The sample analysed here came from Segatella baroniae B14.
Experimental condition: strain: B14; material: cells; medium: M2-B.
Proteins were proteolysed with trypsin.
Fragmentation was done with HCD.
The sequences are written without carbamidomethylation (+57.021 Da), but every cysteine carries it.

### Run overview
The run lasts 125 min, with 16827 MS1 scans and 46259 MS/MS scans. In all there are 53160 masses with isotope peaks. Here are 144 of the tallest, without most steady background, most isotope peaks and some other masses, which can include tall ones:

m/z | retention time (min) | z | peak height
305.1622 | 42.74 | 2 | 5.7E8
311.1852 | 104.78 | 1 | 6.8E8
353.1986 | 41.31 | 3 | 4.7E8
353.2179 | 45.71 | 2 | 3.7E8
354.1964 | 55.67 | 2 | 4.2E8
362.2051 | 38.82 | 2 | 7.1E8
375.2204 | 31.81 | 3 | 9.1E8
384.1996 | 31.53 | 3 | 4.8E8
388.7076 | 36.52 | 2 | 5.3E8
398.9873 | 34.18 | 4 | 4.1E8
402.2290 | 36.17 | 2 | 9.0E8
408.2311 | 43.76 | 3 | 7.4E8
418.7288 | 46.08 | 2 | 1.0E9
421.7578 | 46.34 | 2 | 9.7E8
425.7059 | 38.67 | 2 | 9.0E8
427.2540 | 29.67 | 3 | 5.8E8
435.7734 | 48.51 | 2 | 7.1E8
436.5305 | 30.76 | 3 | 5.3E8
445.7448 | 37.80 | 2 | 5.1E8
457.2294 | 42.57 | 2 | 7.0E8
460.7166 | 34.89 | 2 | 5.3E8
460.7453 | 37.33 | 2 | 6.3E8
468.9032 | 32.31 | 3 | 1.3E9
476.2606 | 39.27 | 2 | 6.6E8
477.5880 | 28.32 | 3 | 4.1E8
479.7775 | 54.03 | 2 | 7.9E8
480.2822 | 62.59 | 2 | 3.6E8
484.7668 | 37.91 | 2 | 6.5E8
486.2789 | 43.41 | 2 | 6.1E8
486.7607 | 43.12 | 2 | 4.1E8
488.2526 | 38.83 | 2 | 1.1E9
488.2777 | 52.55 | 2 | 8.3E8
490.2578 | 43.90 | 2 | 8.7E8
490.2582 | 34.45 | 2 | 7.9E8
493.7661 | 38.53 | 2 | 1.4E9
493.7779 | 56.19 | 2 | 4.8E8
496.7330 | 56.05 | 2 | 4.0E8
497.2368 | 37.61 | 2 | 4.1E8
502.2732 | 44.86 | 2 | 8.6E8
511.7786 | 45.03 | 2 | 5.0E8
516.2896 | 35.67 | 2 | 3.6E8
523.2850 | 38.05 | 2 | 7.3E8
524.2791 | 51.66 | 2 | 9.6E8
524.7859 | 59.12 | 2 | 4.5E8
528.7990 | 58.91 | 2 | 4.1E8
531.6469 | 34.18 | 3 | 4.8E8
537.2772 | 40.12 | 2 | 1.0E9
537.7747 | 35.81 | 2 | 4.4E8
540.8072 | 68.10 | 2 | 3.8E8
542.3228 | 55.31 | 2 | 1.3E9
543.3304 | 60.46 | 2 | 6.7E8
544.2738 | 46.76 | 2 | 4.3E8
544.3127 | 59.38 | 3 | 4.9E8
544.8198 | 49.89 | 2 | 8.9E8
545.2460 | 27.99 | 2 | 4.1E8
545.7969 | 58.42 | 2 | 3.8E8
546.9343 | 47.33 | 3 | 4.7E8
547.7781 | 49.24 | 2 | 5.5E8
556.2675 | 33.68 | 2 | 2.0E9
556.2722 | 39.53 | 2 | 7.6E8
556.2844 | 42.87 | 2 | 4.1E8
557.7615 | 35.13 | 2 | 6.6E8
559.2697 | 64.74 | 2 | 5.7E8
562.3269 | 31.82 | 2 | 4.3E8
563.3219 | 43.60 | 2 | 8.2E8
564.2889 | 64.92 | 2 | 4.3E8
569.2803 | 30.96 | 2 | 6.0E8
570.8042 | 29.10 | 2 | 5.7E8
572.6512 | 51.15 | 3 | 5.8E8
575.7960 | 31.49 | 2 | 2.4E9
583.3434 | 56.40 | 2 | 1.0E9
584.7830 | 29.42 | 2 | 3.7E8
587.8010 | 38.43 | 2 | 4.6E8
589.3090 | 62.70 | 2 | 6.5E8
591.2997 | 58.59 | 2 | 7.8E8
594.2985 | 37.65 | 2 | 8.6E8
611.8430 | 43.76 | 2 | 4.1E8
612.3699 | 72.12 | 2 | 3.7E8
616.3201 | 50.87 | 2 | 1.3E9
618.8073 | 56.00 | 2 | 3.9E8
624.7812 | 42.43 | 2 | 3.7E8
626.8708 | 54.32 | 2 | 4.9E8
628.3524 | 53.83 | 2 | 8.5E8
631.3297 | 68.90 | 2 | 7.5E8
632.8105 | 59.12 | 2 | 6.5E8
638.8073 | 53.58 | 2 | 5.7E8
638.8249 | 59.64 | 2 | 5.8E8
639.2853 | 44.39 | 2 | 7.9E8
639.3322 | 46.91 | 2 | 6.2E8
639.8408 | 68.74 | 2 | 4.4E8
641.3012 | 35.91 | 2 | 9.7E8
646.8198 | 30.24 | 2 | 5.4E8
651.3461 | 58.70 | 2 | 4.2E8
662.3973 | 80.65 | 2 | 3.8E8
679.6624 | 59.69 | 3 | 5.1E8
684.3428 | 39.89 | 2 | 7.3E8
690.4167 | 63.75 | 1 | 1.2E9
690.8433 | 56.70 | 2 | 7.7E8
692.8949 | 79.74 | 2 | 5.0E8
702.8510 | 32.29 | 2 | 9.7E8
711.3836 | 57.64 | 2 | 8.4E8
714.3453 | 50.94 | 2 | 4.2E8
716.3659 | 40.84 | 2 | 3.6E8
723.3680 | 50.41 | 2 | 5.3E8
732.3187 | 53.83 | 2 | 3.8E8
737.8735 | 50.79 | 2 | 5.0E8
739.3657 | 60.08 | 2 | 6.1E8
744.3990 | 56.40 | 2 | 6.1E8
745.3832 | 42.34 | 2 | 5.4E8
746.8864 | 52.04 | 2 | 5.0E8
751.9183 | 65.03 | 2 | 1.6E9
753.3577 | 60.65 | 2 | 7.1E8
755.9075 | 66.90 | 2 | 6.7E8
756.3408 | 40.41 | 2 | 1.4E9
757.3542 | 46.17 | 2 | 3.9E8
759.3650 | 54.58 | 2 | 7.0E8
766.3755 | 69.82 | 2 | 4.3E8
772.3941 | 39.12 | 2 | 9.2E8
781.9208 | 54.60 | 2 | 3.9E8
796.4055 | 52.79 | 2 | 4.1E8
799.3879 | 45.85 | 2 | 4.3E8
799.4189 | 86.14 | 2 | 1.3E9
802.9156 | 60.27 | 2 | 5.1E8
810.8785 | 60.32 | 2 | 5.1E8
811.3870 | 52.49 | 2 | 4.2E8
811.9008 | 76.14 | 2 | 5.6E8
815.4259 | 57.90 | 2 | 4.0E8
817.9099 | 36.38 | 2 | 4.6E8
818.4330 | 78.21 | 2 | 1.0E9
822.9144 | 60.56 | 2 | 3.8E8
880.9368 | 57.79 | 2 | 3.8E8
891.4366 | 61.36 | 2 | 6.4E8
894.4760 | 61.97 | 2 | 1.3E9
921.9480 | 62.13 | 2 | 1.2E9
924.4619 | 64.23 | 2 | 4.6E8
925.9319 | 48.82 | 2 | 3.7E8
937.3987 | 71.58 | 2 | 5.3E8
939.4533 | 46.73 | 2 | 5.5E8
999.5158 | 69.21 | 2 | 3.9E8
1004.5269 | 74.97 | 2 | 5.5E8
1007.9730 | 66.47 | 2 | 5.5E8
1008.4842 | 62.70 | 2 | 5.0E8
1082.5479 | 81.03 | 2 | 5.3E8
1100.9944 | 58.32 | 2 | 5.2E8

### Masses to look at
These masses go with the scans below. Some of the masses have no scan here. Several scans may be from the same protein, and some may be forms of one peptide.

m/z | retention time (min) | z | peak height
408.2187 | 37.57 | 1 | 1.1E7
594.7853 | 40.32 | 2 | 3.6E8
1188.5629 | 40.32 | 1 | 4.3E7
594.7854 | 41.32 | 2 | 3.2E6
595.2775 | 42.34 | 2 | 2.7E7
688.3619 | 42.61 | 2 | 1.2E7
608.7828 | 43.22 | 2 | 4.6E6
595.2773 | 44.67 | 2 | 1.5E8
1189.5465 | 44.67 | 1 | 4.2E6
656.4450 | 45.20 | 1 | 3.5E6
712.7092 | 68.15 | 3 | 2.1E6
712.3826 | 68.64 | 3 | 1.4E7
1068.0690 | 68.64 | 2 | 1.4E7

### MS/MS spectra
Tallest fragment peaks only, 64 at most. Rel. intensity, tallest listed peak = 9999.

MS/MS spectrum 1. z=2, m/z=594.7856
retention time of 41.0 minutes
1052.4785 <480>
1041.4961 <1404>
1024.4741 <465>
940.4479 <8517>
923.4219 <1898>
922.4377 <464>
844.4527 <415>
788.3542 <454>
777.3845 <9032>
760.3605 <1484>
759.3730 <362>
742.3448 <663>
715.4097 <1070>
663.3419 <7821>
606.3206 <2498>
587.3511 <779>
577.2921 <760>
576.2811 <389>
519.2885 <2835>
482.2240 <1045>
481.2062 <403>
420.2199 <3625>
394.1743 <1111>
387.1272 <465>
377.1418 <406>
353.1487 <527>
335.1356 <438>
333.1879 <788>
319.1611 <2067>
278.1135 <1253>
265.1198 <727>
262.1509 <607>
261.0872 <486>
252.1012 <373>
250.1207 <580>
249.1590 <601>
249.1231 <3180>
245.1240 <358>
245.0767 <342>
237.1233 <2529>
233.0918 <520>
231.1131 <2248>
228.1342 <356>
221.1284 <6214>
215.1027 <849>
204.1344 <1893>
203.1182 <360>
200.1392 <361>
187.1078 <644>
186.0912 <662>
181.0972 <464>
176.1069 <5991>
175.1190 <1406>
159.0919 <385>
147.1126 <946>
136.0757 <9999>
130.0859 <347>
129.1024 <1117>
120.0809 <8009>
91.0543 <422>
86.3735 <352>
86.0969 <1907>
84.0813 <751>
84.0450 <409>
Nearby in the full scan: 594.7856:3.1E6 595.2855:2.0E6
Peptide: FTYNGSVSASR 0.99
Peak assignments:
ion	m/z
imm Y	136.0757
y8	777.3845
y9	940.4479
imm F	120.0809
y7	663.3419
a2	221.1284
y4	420.2199
b2	249.1231
y5	519.2885
internal TY-CO	237.1233
y6	606.3206
b2-H2O	231.1131
y9-NH3	923.4219
y8-NH3	760.3605
y1	175.1190
y10	1041.4961
internal YN	278.1135
b3-H2O	394.1743
y3	333.1879
internal TY	265.1198
internal SV	187.1078
y2	262.1509
internal YN-CO	250.1207
y10-NH3	1024.4741
y9-H2O	922.4377
internal YNG	335.1356
y8-H2O	759.3730
y2-NH3	245.1240

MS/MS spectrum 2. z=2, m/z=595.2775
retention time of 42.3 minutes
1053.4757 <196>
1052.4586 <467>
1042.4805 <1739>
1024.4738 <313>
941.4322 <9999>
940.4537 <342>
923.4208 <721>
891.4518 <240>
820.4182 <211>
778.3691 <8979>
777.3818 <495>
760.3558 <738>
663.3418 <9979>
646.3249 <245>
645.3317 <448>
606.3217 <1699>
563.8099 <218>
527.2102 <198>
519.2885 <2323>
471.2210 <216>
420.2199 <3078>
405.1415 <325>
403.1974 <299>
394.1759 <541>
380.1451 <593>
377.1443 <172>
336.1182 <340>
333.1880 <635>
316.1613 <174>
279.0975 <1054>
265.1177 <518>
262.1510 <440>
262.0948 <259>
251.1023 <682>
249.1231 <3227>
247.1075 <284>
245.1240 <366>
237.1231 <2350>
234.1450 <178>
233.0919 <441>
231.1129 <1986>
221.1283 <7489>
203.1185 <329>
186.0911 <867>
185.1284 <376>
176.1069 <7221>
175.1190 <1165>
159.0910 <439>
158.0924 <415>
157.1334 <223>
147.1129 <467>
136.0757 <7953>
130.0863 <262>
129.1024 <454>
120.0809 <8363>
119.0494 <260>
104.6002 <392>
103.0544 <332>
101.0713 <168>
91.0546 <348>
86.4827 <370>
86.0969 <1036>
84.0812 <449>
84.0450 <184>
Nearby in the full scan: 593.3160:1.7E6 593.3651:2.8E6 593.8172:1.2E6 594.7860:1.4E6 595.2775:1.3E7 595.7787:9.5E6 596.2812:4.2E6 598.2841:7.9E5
Relative to scan 1, this peptide measures about 0.98 Da heavier. Shared peaks include scan 1's b2, y1, y2, y3, y4, y5, y6 and y7. Moved by the same mass: scan 1's y8 to 778.3691, y9 to 941.4322, y10 to 1042.4805.
Peptide: FTYN(+0.98)GSVSASR 0.99
Peak assignments:
ion	m/z
y9	941.4322
y7	663.3418
y8	778.3691
imm F	120.0809
imm Y	136.0757
a2	221.1283
b2	249.1231
y4	420.2199
internal TY-CO	237.1231
y5	519.2885
b2-H2O	231.1129
y10	1042.4805
y6	606.3217
y1	175.1190
internal YN(+0.98)	279.0975
y8-H2O	760.3558
y9-H2O	923.4208
internal YN(+0.98)-CO	251.1023
y3	333.1880
internal TYN(+0.98)	380.1451
b3-H2O	394.1759
internal TY	265.1177
y7-H2O	645.3317
y2	262.1510
y1-NH3	158.0924
y2-NH3	245.1240
internal YN(+0.98)G	336.1182
y10-H2O	1024.4738
y4-NH3	403.1974
internal TY-H2O	247.1075
y9 2+	471.2210
b4	527.2102
y3-NH3	316.1613

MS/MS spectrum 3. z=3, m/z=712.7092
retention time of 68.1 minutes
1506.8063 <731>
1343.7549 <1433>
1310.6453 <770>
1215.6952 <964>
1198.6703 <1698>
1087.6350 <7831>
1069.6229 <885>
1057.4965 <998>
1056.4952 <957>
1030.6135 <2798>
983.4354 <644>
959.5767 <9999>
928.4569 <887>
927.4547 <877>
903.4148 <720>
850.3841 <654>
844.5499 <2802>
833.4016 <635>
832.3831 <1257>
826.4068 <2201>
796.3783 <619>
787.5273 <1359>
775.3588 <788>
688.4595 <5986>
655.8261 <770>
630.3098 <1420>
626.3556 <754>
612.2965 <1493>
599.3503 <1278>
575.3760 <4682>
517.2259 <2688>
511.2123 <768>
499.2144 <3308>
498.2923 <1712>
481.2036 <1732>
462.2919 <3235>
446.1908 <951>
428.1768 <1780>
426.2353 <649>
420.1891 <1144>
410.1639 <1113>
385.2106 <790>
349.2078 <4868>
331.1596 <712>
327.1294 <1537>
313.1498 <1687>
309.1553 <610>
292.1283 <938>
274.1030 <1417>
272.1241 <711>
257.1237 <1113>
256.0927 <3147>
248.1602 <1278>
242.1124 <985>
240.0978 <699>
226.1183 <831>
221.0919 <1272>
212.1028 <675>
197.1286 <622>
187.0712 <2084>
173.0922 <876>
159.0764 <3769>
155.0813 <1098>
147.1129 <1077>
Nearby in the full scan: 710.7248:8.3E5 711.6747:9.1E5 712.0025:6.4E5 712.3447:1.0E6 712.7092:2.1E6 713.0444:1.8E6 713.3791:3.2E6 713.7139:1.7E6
Peptide: DASATAIYGAQGAN(+0.98)GVILITTK 0.99
Peak assignments:
ion	m/z
y9	959.5767
y11	1087.6350
y6	688.4595
y3	349.2078
y5	575.3760
a2	159.0764
b6-H2O	499.2144
y4	462.2919
b3-H2O	256.0927
y8	844.5499
y10	1030.6135
b6	517.2259
b2	187.0712
b5-H2O	428.1768
y12-NH3	1198.6703
b4-H2O	327.1294
b7-H2O	612.2965
y14	1343.7549
b7	630.3098
b3	274.1030
y7	787.5273
y2	248.1602
y12-H2O 2+	599.3503
internal YG	221.0919
b9-H2O	832.3831
internal YGAQ	420.1891
internal GAQ	257.1237
internal AT-H2O	155.0813
y1	147.1129
y12	1215.6952
b5	446.1908
internal YGA	292.1283
y11-H2O	1069.6229
internal AT	173.0922
internal N(+0.98)GVI	385.2106
b8-H2O	775.3588
y15	1506.8063
b10-H2O	903.4148
internal ASAT	331.1596
internal N(+0.98)GV	272.1241

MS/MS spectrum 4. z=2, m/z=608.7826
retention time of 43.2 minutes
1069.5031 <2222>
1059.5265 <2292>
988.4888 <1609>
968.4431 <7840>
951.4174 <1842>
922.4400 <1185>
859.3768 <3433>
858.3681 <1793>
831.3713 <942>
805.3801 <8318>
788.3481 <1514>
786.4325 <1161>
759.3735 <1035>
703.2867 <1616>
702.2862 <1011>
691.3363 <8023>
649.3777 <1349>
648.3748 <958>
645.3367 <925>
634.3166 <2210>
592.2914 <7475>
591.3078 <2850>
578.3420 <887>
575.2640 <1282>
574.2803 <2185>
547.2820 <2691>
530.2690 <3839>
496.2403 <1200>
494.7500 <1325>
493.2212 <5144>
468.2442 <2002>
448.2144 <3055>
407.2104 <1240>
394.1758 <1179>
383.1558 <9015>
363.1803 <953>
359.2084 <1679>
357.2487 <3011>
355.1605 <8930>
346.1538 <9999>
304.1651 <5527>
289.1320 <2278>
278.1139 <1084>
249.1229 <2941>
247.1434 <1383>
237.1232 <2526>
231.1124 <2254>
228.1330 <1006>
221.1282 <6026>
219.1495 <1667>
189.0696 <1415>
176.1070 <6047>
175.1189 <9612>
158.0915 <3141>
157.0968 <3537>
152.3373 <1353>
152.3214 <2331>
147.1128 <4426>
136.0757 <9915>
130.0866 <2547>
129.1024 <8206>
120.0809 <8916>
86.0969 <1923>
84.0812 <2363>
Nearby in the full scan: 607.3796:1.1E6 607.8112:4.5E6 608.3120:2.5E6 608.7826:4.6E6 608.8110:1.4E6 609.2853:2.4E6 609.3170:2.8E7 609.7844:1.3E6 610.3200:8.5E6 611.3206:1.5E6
Peptide: FTYNGSVSAS(+27.99)R 0.45; alternatively FTYNGSVS(+27.99)ASR 0.45
These differ only in where the modification sits.
Peak assignments under the best match:
ion	m/z
imm Y	136.0757
y1	175.1189
imm F	120.0809
y8	805.3801
y7	691.3363
y9	968.4431
a2	221.1282
y1-NH3	158.0915
y4	448.2144
b2	249.1229
y5	547.2820
b2-H2O	231.1124
y6	634.3166
y9-NH3	951.4174
y8-NH3	788.3481
b3-H2O	394.1758

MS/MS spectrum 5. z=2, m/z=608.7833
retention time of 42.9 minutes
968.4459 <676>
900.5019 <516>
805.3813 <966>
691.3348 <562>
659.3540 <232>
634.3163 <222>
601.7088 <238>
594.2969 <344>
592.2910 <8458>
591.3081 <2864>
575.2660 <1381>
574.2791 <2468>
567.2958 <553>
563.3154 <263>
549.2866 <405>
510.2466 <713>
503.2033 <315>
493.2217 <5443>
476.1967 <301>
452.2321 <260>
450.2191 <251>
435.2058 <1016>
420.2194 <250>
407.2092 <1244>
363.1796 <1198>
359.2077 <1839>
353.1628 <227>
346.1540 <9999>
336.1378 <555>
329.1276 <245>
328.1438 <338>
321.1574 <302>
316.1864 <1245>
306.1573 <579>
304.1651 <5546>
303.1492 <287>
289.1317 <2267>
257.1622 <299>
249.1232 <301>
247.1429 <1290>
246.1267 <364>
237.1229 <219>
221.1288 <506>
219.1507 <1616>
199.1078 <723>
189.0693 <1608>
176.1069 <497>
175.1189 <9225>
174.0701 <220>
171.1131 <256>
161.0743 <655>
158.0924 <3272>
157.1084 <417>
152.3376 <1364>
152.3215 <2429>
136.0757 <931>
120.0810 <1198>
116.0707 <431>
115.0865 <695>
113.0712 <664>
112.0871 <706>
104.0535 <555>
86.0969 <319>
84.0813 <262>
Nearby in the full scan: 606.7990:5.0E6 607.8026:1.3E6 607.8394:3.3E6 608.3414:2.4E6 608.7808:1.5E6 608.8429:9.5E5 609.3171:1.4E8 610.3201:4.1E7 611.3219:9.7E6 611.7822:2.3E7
Relative to scan 1, the neutral mass is about 28.00 Da heavier. Shared peaks include scan 1's b2, y1 and y4. Moved by the same mass: scan 1's y6 to 634.3163, y7 to 691.3348, y8 to 805.3813, y9 to 968.4459.
Peptide: FTYNGS(+27.99)VSASR 0.80; alternatively other 0.20
Peak assignments:
ion	m/z
y1	175.1189
y1-NH3	158.0924
imm F	120.0810
y8	805.3813
imm Y	136.0757
imm R-NH3	112.0871
y9	968.4459
y7	691.3348
a2	221.1288
y1-H2O	157.1084
b2	249.1232
y4	420.2194
y6	634.3163

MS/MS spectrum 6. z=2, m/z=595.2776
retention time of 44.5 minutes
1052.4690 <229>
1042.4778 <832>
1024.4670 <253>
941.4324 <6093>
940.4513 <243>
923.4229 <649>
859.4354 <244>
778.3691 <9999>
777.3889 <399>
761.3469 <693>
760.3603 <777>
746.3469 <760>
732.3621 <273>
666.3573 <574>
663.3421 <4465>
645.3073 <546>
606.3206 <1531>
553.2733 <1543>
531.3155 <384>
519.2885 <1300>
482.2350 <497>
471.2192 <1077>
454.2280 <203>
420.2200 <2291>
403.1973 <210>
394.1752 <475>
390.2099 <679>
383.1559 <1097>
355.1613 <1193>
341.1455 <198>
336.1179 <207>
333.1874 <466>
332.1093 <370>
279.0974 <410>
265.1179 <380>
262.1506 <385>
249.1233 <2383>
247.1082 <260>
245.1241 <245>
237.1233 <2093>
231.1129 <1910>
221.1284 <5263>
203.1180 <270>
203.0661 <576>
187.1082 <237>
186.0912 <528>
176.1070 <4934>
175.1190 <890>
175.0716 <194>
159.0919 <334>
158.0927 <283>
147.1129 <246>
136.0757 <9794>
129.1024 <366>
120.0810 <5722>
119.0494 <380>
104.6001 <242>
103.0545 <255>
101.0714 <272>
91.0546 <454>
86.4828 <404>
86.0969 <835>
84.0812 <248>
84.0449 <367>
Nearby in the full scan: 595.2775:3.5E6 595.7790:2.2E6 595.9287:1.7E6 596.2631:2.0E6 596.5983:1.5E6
Same precursor as scan 2, but 2 min later. Shared peaks include that scan's y4, y5, y6, y7, y8, y9, y9 2+ and y10.
Peptide: FTYN(+0.98)GSVSASR 0.99
Peak assignments:
ion	m/z
y8	778.3691
imm Y	136.0757
y9	941.4324
imm F	120.0810
a2	221.1284
y7	663.3421
b2	249.1233
y4	420.2200
internal TY-CO	237.1233
b2-H2O	231.1129
y6	606.3206
y5	519.2885
y9 2+	471.2192
y1	175.1190
y10	1042.4778
y8-H2O	760.3603
y8-NH3	761.3469
y9-H2O	923.4229
b3-H2O	394.1752
y3	333.1874
internal YN(+0.98)	279.0974
y2	262.1506
internal TY	265.1179
y1-NH3	158.0927
internal TY-H2O	247.1082
y10-H2O	1024.4670
y2-NH3	245.1241
internal SV	187.1082
y4-NH3	403.1973
internal YN(+0.98)G	336.1179

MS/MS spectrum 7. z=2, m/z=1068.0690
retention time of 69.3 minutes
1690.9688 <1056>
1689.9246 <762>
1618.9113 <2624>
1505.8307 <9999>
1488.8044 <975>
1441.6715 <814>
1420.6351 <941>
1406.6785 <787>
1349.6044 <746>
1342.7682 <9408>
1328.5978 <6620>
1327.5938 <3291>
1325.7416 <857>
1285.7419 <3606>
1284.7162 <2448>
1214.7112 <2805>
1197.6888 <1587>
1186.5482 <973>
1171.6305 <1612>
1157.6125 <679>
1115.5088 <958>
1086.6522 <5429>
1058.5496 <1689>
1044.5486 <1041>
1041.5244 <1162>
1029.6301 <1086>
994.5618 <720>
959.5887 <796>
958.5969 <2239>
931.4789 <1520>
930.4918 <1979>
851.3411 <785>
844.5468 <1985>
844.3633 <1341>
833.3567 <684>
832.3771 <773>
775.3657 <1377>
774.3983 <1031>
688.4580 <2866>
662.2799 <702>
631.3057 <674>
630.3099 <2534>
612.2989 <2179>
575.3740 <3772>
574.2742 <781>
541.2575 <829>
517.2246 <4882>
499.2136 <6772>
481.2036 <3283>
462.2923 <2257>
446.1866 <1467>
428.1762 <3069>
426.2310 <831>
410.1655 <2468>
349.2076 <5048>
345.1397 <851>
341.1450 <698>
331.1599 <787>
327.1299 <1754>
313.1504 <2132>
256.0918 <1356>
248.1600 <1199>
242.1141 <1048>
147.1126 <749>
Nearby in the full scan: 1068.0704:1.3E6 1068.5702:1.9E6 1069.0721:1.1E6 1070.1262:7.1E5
Against scan 3, the neutral mass is about 0.98 Da lighter. The peaks in common include that scan's b7, y1, y2, y3, y4, y5, y6 and y8. Moved by the same mass: that scan's y9 to 958.5969, y10 to 1029.6301, y11 to 1086.6522, y12 to 1214.7112, y14 to 1342.7682.
Peptide: DASATAIYGAQGANGVILITTK 0.99
Peak assignments:
ion	m/z
y15	1505.8307
y14	1342.7682
b6-H2O	499.2136
y11	1086.6522
y3	349.2076
b6	517.2246
y5	575.3740
y13	1285.7419
b5-H2O	428.1762
y6	688.4580
y12	1214.7112
y16	1618.9113
b7	630.3099
y4	462.2923
y9	958.5969
b7-H2O	612.2989
y8	844.5468
b4-H2O	327.1299
y12-NH3	1197.6888
b5	446.1866
b8-H2O	775.3657
b3-H2O	256.0918
y2	248.1600
y10	1029.6301
y15-NH3	1488.8044
y14-NH3	1325.7416
b4	345.1397
internal ASAT	331.1599
b9-H2O	832.3771
y1	147.1126

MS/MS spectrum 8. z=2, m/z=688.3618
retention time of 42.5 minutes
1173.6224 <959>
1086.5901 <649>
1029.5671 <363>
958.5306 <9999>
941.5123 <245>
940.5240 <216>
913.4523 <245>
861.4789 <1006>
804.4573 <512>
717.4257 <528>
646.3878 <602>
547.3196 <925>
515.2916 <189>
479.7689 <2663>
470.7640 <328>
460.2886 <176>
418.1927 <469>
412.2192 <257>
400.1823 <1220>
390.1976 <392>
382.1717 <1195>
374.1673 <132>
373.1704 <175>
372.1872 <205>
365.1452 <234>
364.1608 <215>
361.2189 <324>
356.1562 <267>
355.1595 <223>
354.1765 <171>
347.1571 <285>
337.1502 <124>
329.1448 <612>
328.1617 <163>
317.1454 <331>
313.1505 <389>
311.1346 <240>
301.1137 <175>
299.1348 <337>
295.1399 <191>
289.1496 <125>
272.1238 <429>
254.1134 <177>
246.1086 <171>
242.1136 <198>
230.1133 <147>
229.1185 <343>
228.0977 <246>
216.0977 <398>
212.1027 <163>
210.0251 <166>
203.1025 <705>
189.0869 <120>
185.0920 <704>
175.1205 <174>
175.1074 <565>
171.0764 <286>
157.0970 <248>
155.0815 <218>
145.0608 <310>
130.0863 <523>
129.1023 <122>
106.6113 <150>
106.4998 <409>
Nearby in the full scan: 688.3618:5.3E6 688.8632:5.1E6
Peptide: TTSGAPGSAVSVSVR 0.99
Peak assignments:
ion	m/z
y10	958.5306
y10 2+	479.7689
b5-H2O	400.1823
y9	861.4789
y13	1173.6224
y5	547.3196
b2	203.1025
b2-H2O	185.0920
y12	1086.5901
b4-H2O	329.1448
y6	646.3878
a2	175.1074
y7	717.4257
y8	804.4573
b5	418.1927
b3-H2O	272.1238
internal SGA	216.0977
a5	390.1976
internal SGAP	313.1505
y11	1029.5671
internal TSGA	317.1454
y10-H2O 2+	470.7640
y3	361.2189
internal SG	145.0608
internal TS-H2O	171.0764
b4	347.1571
internal PGSAV	412.2192
internal TSG-H2O	228.0977
y10-NH3	941.5123
internal PG	155.0815
y10-H2O	940.5240
internal PGS	242.1136
y11 2+	515.2916
y4	460.2886
y1	175.1205
internal TSG	246.1086
internal TS	189.0869

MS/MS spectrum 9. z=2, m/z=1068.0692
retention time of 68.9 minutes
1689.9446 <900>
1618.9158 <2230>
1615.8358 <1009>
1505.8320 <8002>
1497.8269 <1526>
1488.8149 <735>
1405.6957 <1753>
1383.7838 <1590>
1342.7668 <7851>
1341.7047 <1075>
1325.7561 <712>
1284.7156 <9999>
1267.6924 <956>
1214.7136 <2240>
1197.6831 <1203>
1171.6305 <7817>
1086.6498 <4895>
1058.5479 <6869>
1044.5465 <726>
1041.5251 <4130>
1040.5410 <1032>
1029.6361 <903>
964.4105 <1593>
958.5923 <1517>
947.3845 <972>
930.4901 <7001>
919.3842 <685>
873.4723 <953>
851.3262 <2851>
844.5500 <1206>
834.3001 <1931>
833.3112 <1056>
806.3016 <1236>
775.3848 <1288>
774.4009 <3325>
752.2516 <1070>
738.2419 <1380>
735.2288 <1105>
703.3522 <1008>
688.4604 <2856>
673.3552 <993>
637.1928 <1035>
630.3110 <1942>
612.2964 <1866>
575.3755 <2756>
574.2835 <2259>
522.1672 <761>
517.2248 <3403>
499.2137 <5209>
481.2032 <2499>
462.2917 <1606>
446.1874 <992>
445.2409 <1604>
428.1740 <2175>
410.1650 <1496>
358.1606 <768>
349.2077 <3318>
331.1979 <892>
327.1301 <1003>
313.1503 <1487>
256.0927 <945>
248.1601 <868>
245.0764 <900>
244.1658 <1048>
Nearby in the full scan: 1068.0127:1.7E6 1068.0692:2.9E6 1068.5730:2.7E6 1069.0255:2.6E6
Same precursor as scan 7 and at about the same time. Recurring here: that scan's y8, y9, y10, y11, y12, y14, y15 and y16.
Peptide: DASATAIYGAQGANGVILITTK 0.99
Peak assignments:
ion	m/z
y15	1505.8320
y14	1342.7668
b6-H2O	499.2137
y11	1086.6498
b6	517.2248
y3	349.2077
y6	688.4604
y5	575.3755
y12	1214.7136
y16	1618.9158
b5-H2O	428.1740
b7	630.3110
b7-H2O	612.2964
y4	462.2917
y9	958.5923
y8	844.5500
y12-NH3	1197.6831
b4-H2O	327.1301
b5	446.1874
b3-H2O	256.0927
y10	1029.6361
y17	1689.9446
y3-H2O	331.1979
y2	248.1601
y15-NH3	1488.8149

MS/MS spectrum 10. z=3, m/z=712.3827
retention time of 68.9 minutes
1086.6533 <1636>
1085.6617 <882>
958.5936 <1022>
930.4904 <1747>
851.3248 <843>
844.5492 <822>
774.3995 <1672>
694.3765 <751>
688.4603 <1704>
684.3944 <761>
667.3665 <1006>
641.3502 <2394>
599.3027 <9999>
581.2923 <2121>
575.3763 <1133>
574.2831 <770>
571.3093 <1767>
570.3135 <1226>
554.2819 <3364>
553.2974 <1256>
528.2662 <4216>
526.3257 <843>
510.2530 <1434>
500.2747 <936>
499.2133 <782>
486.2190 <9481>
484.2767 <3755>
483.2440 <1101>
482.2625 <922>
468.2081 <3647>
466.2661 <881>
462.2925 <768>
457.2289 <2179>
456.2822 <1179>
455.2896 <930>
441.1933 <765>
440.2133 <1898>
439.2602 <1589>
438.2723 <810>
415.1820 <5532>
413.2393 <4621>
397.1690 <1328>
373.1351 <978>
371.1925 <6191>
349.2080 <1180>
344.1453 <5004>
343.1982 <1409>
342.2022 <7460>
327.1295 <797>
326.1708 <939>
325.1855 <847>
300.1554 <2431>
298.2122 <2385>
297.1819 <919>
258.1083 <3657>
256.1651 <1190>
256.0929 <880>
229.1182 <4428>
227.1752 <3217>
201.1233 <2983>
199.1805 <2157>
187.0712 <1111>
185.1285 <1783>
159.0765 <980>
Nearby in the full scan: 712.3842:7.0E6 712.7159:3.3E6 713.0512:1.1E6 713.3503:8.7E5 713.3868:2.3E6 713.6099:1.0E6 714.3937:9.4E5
Same neutral mass as scan 9, at another charge and at about the same time. The peaks in common include scan 9's y3, y4, y5, y6, y8, y9 and y11.
Peptide: DASATAIYGAQGANGVILITTK 0.90
Peak assignments:
ion	m/z
y6	688.4603
y11	1086.6533
y3	349.2080
y5	575.3763
b2	187.0712
y9	958.5936
a2	159.0765
b3-H2O	256.0929
y8	844.5492
b4-H2O	327.1295
b6-H2O	499.2133
y4	462.2925

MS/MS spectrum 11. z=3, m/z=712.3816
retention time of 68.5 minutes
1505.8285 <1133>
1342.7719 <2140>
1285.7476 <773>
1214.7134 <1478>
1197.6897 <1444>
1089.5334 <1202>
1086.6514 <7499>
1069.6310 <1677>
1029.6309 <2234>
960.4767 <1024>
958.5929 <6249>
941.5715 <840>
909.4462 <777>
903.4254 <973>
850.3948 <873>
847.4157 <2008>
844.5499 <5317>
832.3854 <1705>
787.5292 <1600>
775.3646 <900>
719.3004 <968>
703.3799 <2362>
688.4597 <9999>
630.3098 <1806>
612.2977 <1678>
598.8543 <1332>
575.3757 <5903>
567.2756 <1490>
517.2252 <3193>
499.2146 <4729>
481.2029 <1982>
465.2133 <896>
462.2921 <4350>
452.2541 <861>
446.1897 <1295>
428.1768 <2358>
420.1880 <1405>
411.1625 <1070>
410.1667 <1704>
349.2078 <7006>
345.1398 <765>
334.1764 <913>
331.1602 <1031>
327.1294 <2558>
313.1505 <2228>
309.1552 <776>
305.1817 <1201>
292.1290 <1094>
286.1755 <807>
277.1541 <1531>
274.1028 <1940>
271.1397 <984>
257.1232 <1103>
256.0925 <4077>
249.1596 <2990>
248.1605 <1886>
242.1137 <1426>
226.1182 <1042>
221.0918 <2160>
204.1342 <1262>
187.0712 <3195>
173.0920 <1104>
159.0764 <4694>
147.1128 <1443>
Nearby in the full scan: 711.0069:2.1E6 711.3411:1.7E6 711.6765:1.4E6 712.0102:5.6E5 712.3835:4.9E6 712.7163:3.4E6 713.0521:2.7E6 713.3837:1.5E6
The same neutral mass as scan 7, at another charge. Shared peaks include that scan's y8, y9, y10, y11, y12, y13, y14 and y15.
Peptide: DASATAIYGAQGANGVILITTK 0.99
Peak assignments:
ion	m/z
y6	688.4597
y11	1086.6514
y3	349.2078
y9	958.5929
y5	575.3757
y8	844.5499
b6-H2O	499.2146
a2	159.0764
y4	462.2921
b3-H2O	256.0925
b2	187.0712
b6	517.2252
internal IY-CO	249.1596
b4-H2O	327.1294
b5-H2O	428.1768
y10	1029.6309
internal YG	221.0918
y14	1342.7719
b3	274.1028
y2	248.1605
b7	630.3098
b9-H2O	832.3854
b7-H2O	612.2977
y11-NH3	1069.6310
y7	787.5292
internal IY	277.1541
y12	1214.7134
y12-NH3	1197.6897
y1	147.1128
internal YGAQ	420.1880
y12-H2O 2+	598.8543
b5	446.1897
y15	1505.8285
internal AT	173.0920
internal GAQ	257.1232
internal YGA	292.1290
internal ASAT	331.1602
internal NGV	271.1397
b10-H2O	903.4254
internal IYG	334.1764
b8-H2O	775.3646
b9	850.3948
y9-NH3	941.5715
internal TAI	286.1755
y13	1285.7476
b4	345.1398

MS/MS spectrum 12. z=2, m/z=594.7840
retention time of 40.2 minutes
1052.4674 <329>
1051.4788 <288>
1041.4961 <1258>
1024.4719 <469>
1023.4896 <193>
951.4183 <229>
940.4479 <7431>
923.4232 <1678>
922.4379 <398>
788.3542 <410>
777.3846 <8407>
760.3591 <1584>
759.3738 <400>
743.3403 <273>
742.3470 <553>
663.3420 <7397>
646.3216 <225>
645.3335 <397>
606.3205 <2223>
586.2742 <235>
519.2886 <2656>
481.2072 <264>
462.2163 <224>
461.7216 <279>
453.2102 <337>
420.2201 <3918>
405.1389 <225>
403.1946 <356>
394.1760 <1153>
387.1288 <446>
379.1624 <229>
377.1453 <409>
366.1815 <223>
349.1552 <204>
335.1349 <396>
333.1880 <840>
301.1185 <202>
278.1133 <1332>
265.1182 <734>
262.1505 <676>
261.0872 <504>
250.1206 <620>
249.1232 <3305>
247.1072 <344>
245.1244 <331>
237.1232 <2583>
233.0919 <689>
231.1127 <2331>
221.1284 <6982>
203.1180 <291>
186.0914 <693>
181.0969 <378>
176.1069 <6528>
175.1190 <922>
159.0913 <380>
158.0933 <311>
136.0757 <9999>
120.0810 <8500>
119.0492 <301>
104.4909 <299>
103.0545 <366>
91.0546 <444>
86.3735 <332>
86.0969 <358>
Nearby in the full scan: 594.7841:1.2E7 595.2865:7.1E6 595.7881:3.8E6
The same precursor as scan 1. Shared peaks include scan 1's y3, y4, y5, y6, y7, y8, y9 and y10.
Peptide: FTYNGSVSASR 0.99
Peak assignments:
ion	m/z
imm Y	136.0757
imm F	120.0810
y8	777.3846
y9	940.4479
y7	663.3420
a2	221.1284
y4	420.2201
b2	249.1232
y5	519.2886
internal TY-CO	237.1232
b2-H2O	231.1127
y6	606.3205
y9-NH3	923.4232
y8-NH3	760.3591
internal YN	278.1133
y10	1041.4961
b3-H2O	394.1760
y1	175.1190
y3	333.1880
internal TY	265.1182
y2	262.1505
internal YN-CO	250.1206
y10-NH3	1024.4719
y8-H2O	759.3738
y9-H2O	922.4379
y7-H2O	645.3335
internal YNG	335.1349
y4-NH3	403.1946
internal TY-H2O	247.1072
y2-NH3	245.1244
y1-NH3	158.0933
y9-H2O 2+	461.7216
precursor-NH3 2+	586.2742
internal TYN	379.1624
y7-NH3	646.3216
y9-NH3 2+	462.2163
y10-H2O	1023.4896

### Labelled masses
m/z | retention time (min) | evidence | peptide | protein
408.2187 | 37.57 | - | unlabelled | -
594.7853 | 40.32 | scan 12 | FTYNGSVSASR | TonB-dependent receptor, plug (D8DY14)
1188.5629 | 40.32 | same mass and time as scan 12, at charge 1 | FTYNGSVSASR | TonB-dependent receptor, plug (D8DY14)
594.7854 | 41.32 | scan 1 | FTYNGSVSASR | TonB-dependent receptor, plug (D8DY14)
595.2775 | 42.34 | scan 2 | FTYN(+0.98)GSVSASR | TonB-dependent receptor, plug (D8DY14)
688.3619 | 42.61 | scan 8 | TTSGAPGSAVSVSVR | TonB-dependent receptor, plug (D8DY14)
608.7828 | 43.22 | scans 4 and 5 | FTYNGS(+27.99)VSASR (uncertain) | TonB-dependent receptor, plug (D8DY14), if the peptide is right
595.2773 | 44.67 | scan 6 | FTYN(+0.98)GSVSASR | TonB-dependent receptor, plug (D8DY14)
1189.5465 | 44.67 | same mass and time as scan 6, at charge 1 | FTYN(+0.98)GSVSASR | TonB-dependent receptor, plug (D8DY14)
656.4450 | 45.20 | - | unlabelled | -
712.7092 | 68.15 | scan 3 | DASATAIYGAQGAN(+0.98)GVILITTK | TonB-dependent receptor, plug (D8DY14)
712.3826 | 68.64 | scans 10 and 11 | DASATAIYGAQGANGVILITTK | TonB-dependent receptor, plug (D8DY14)
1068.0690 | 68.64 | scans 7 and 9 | DASATAIYGAQGANGVILITTK | TonB-dependent receptor, plug (D8DY14)

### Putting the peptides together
- Scans 1, 2, 3, 4, 6, 7, 8, 9, 10, 11 and 12: 3 peptides of TonB-dependent receptor, plug (PBR_0363, D8DY14, Segatella baroniae). These scans cover residues 159-173, 236-257 and 266-276 of its 1084 residues. Scan 5 may belong here too.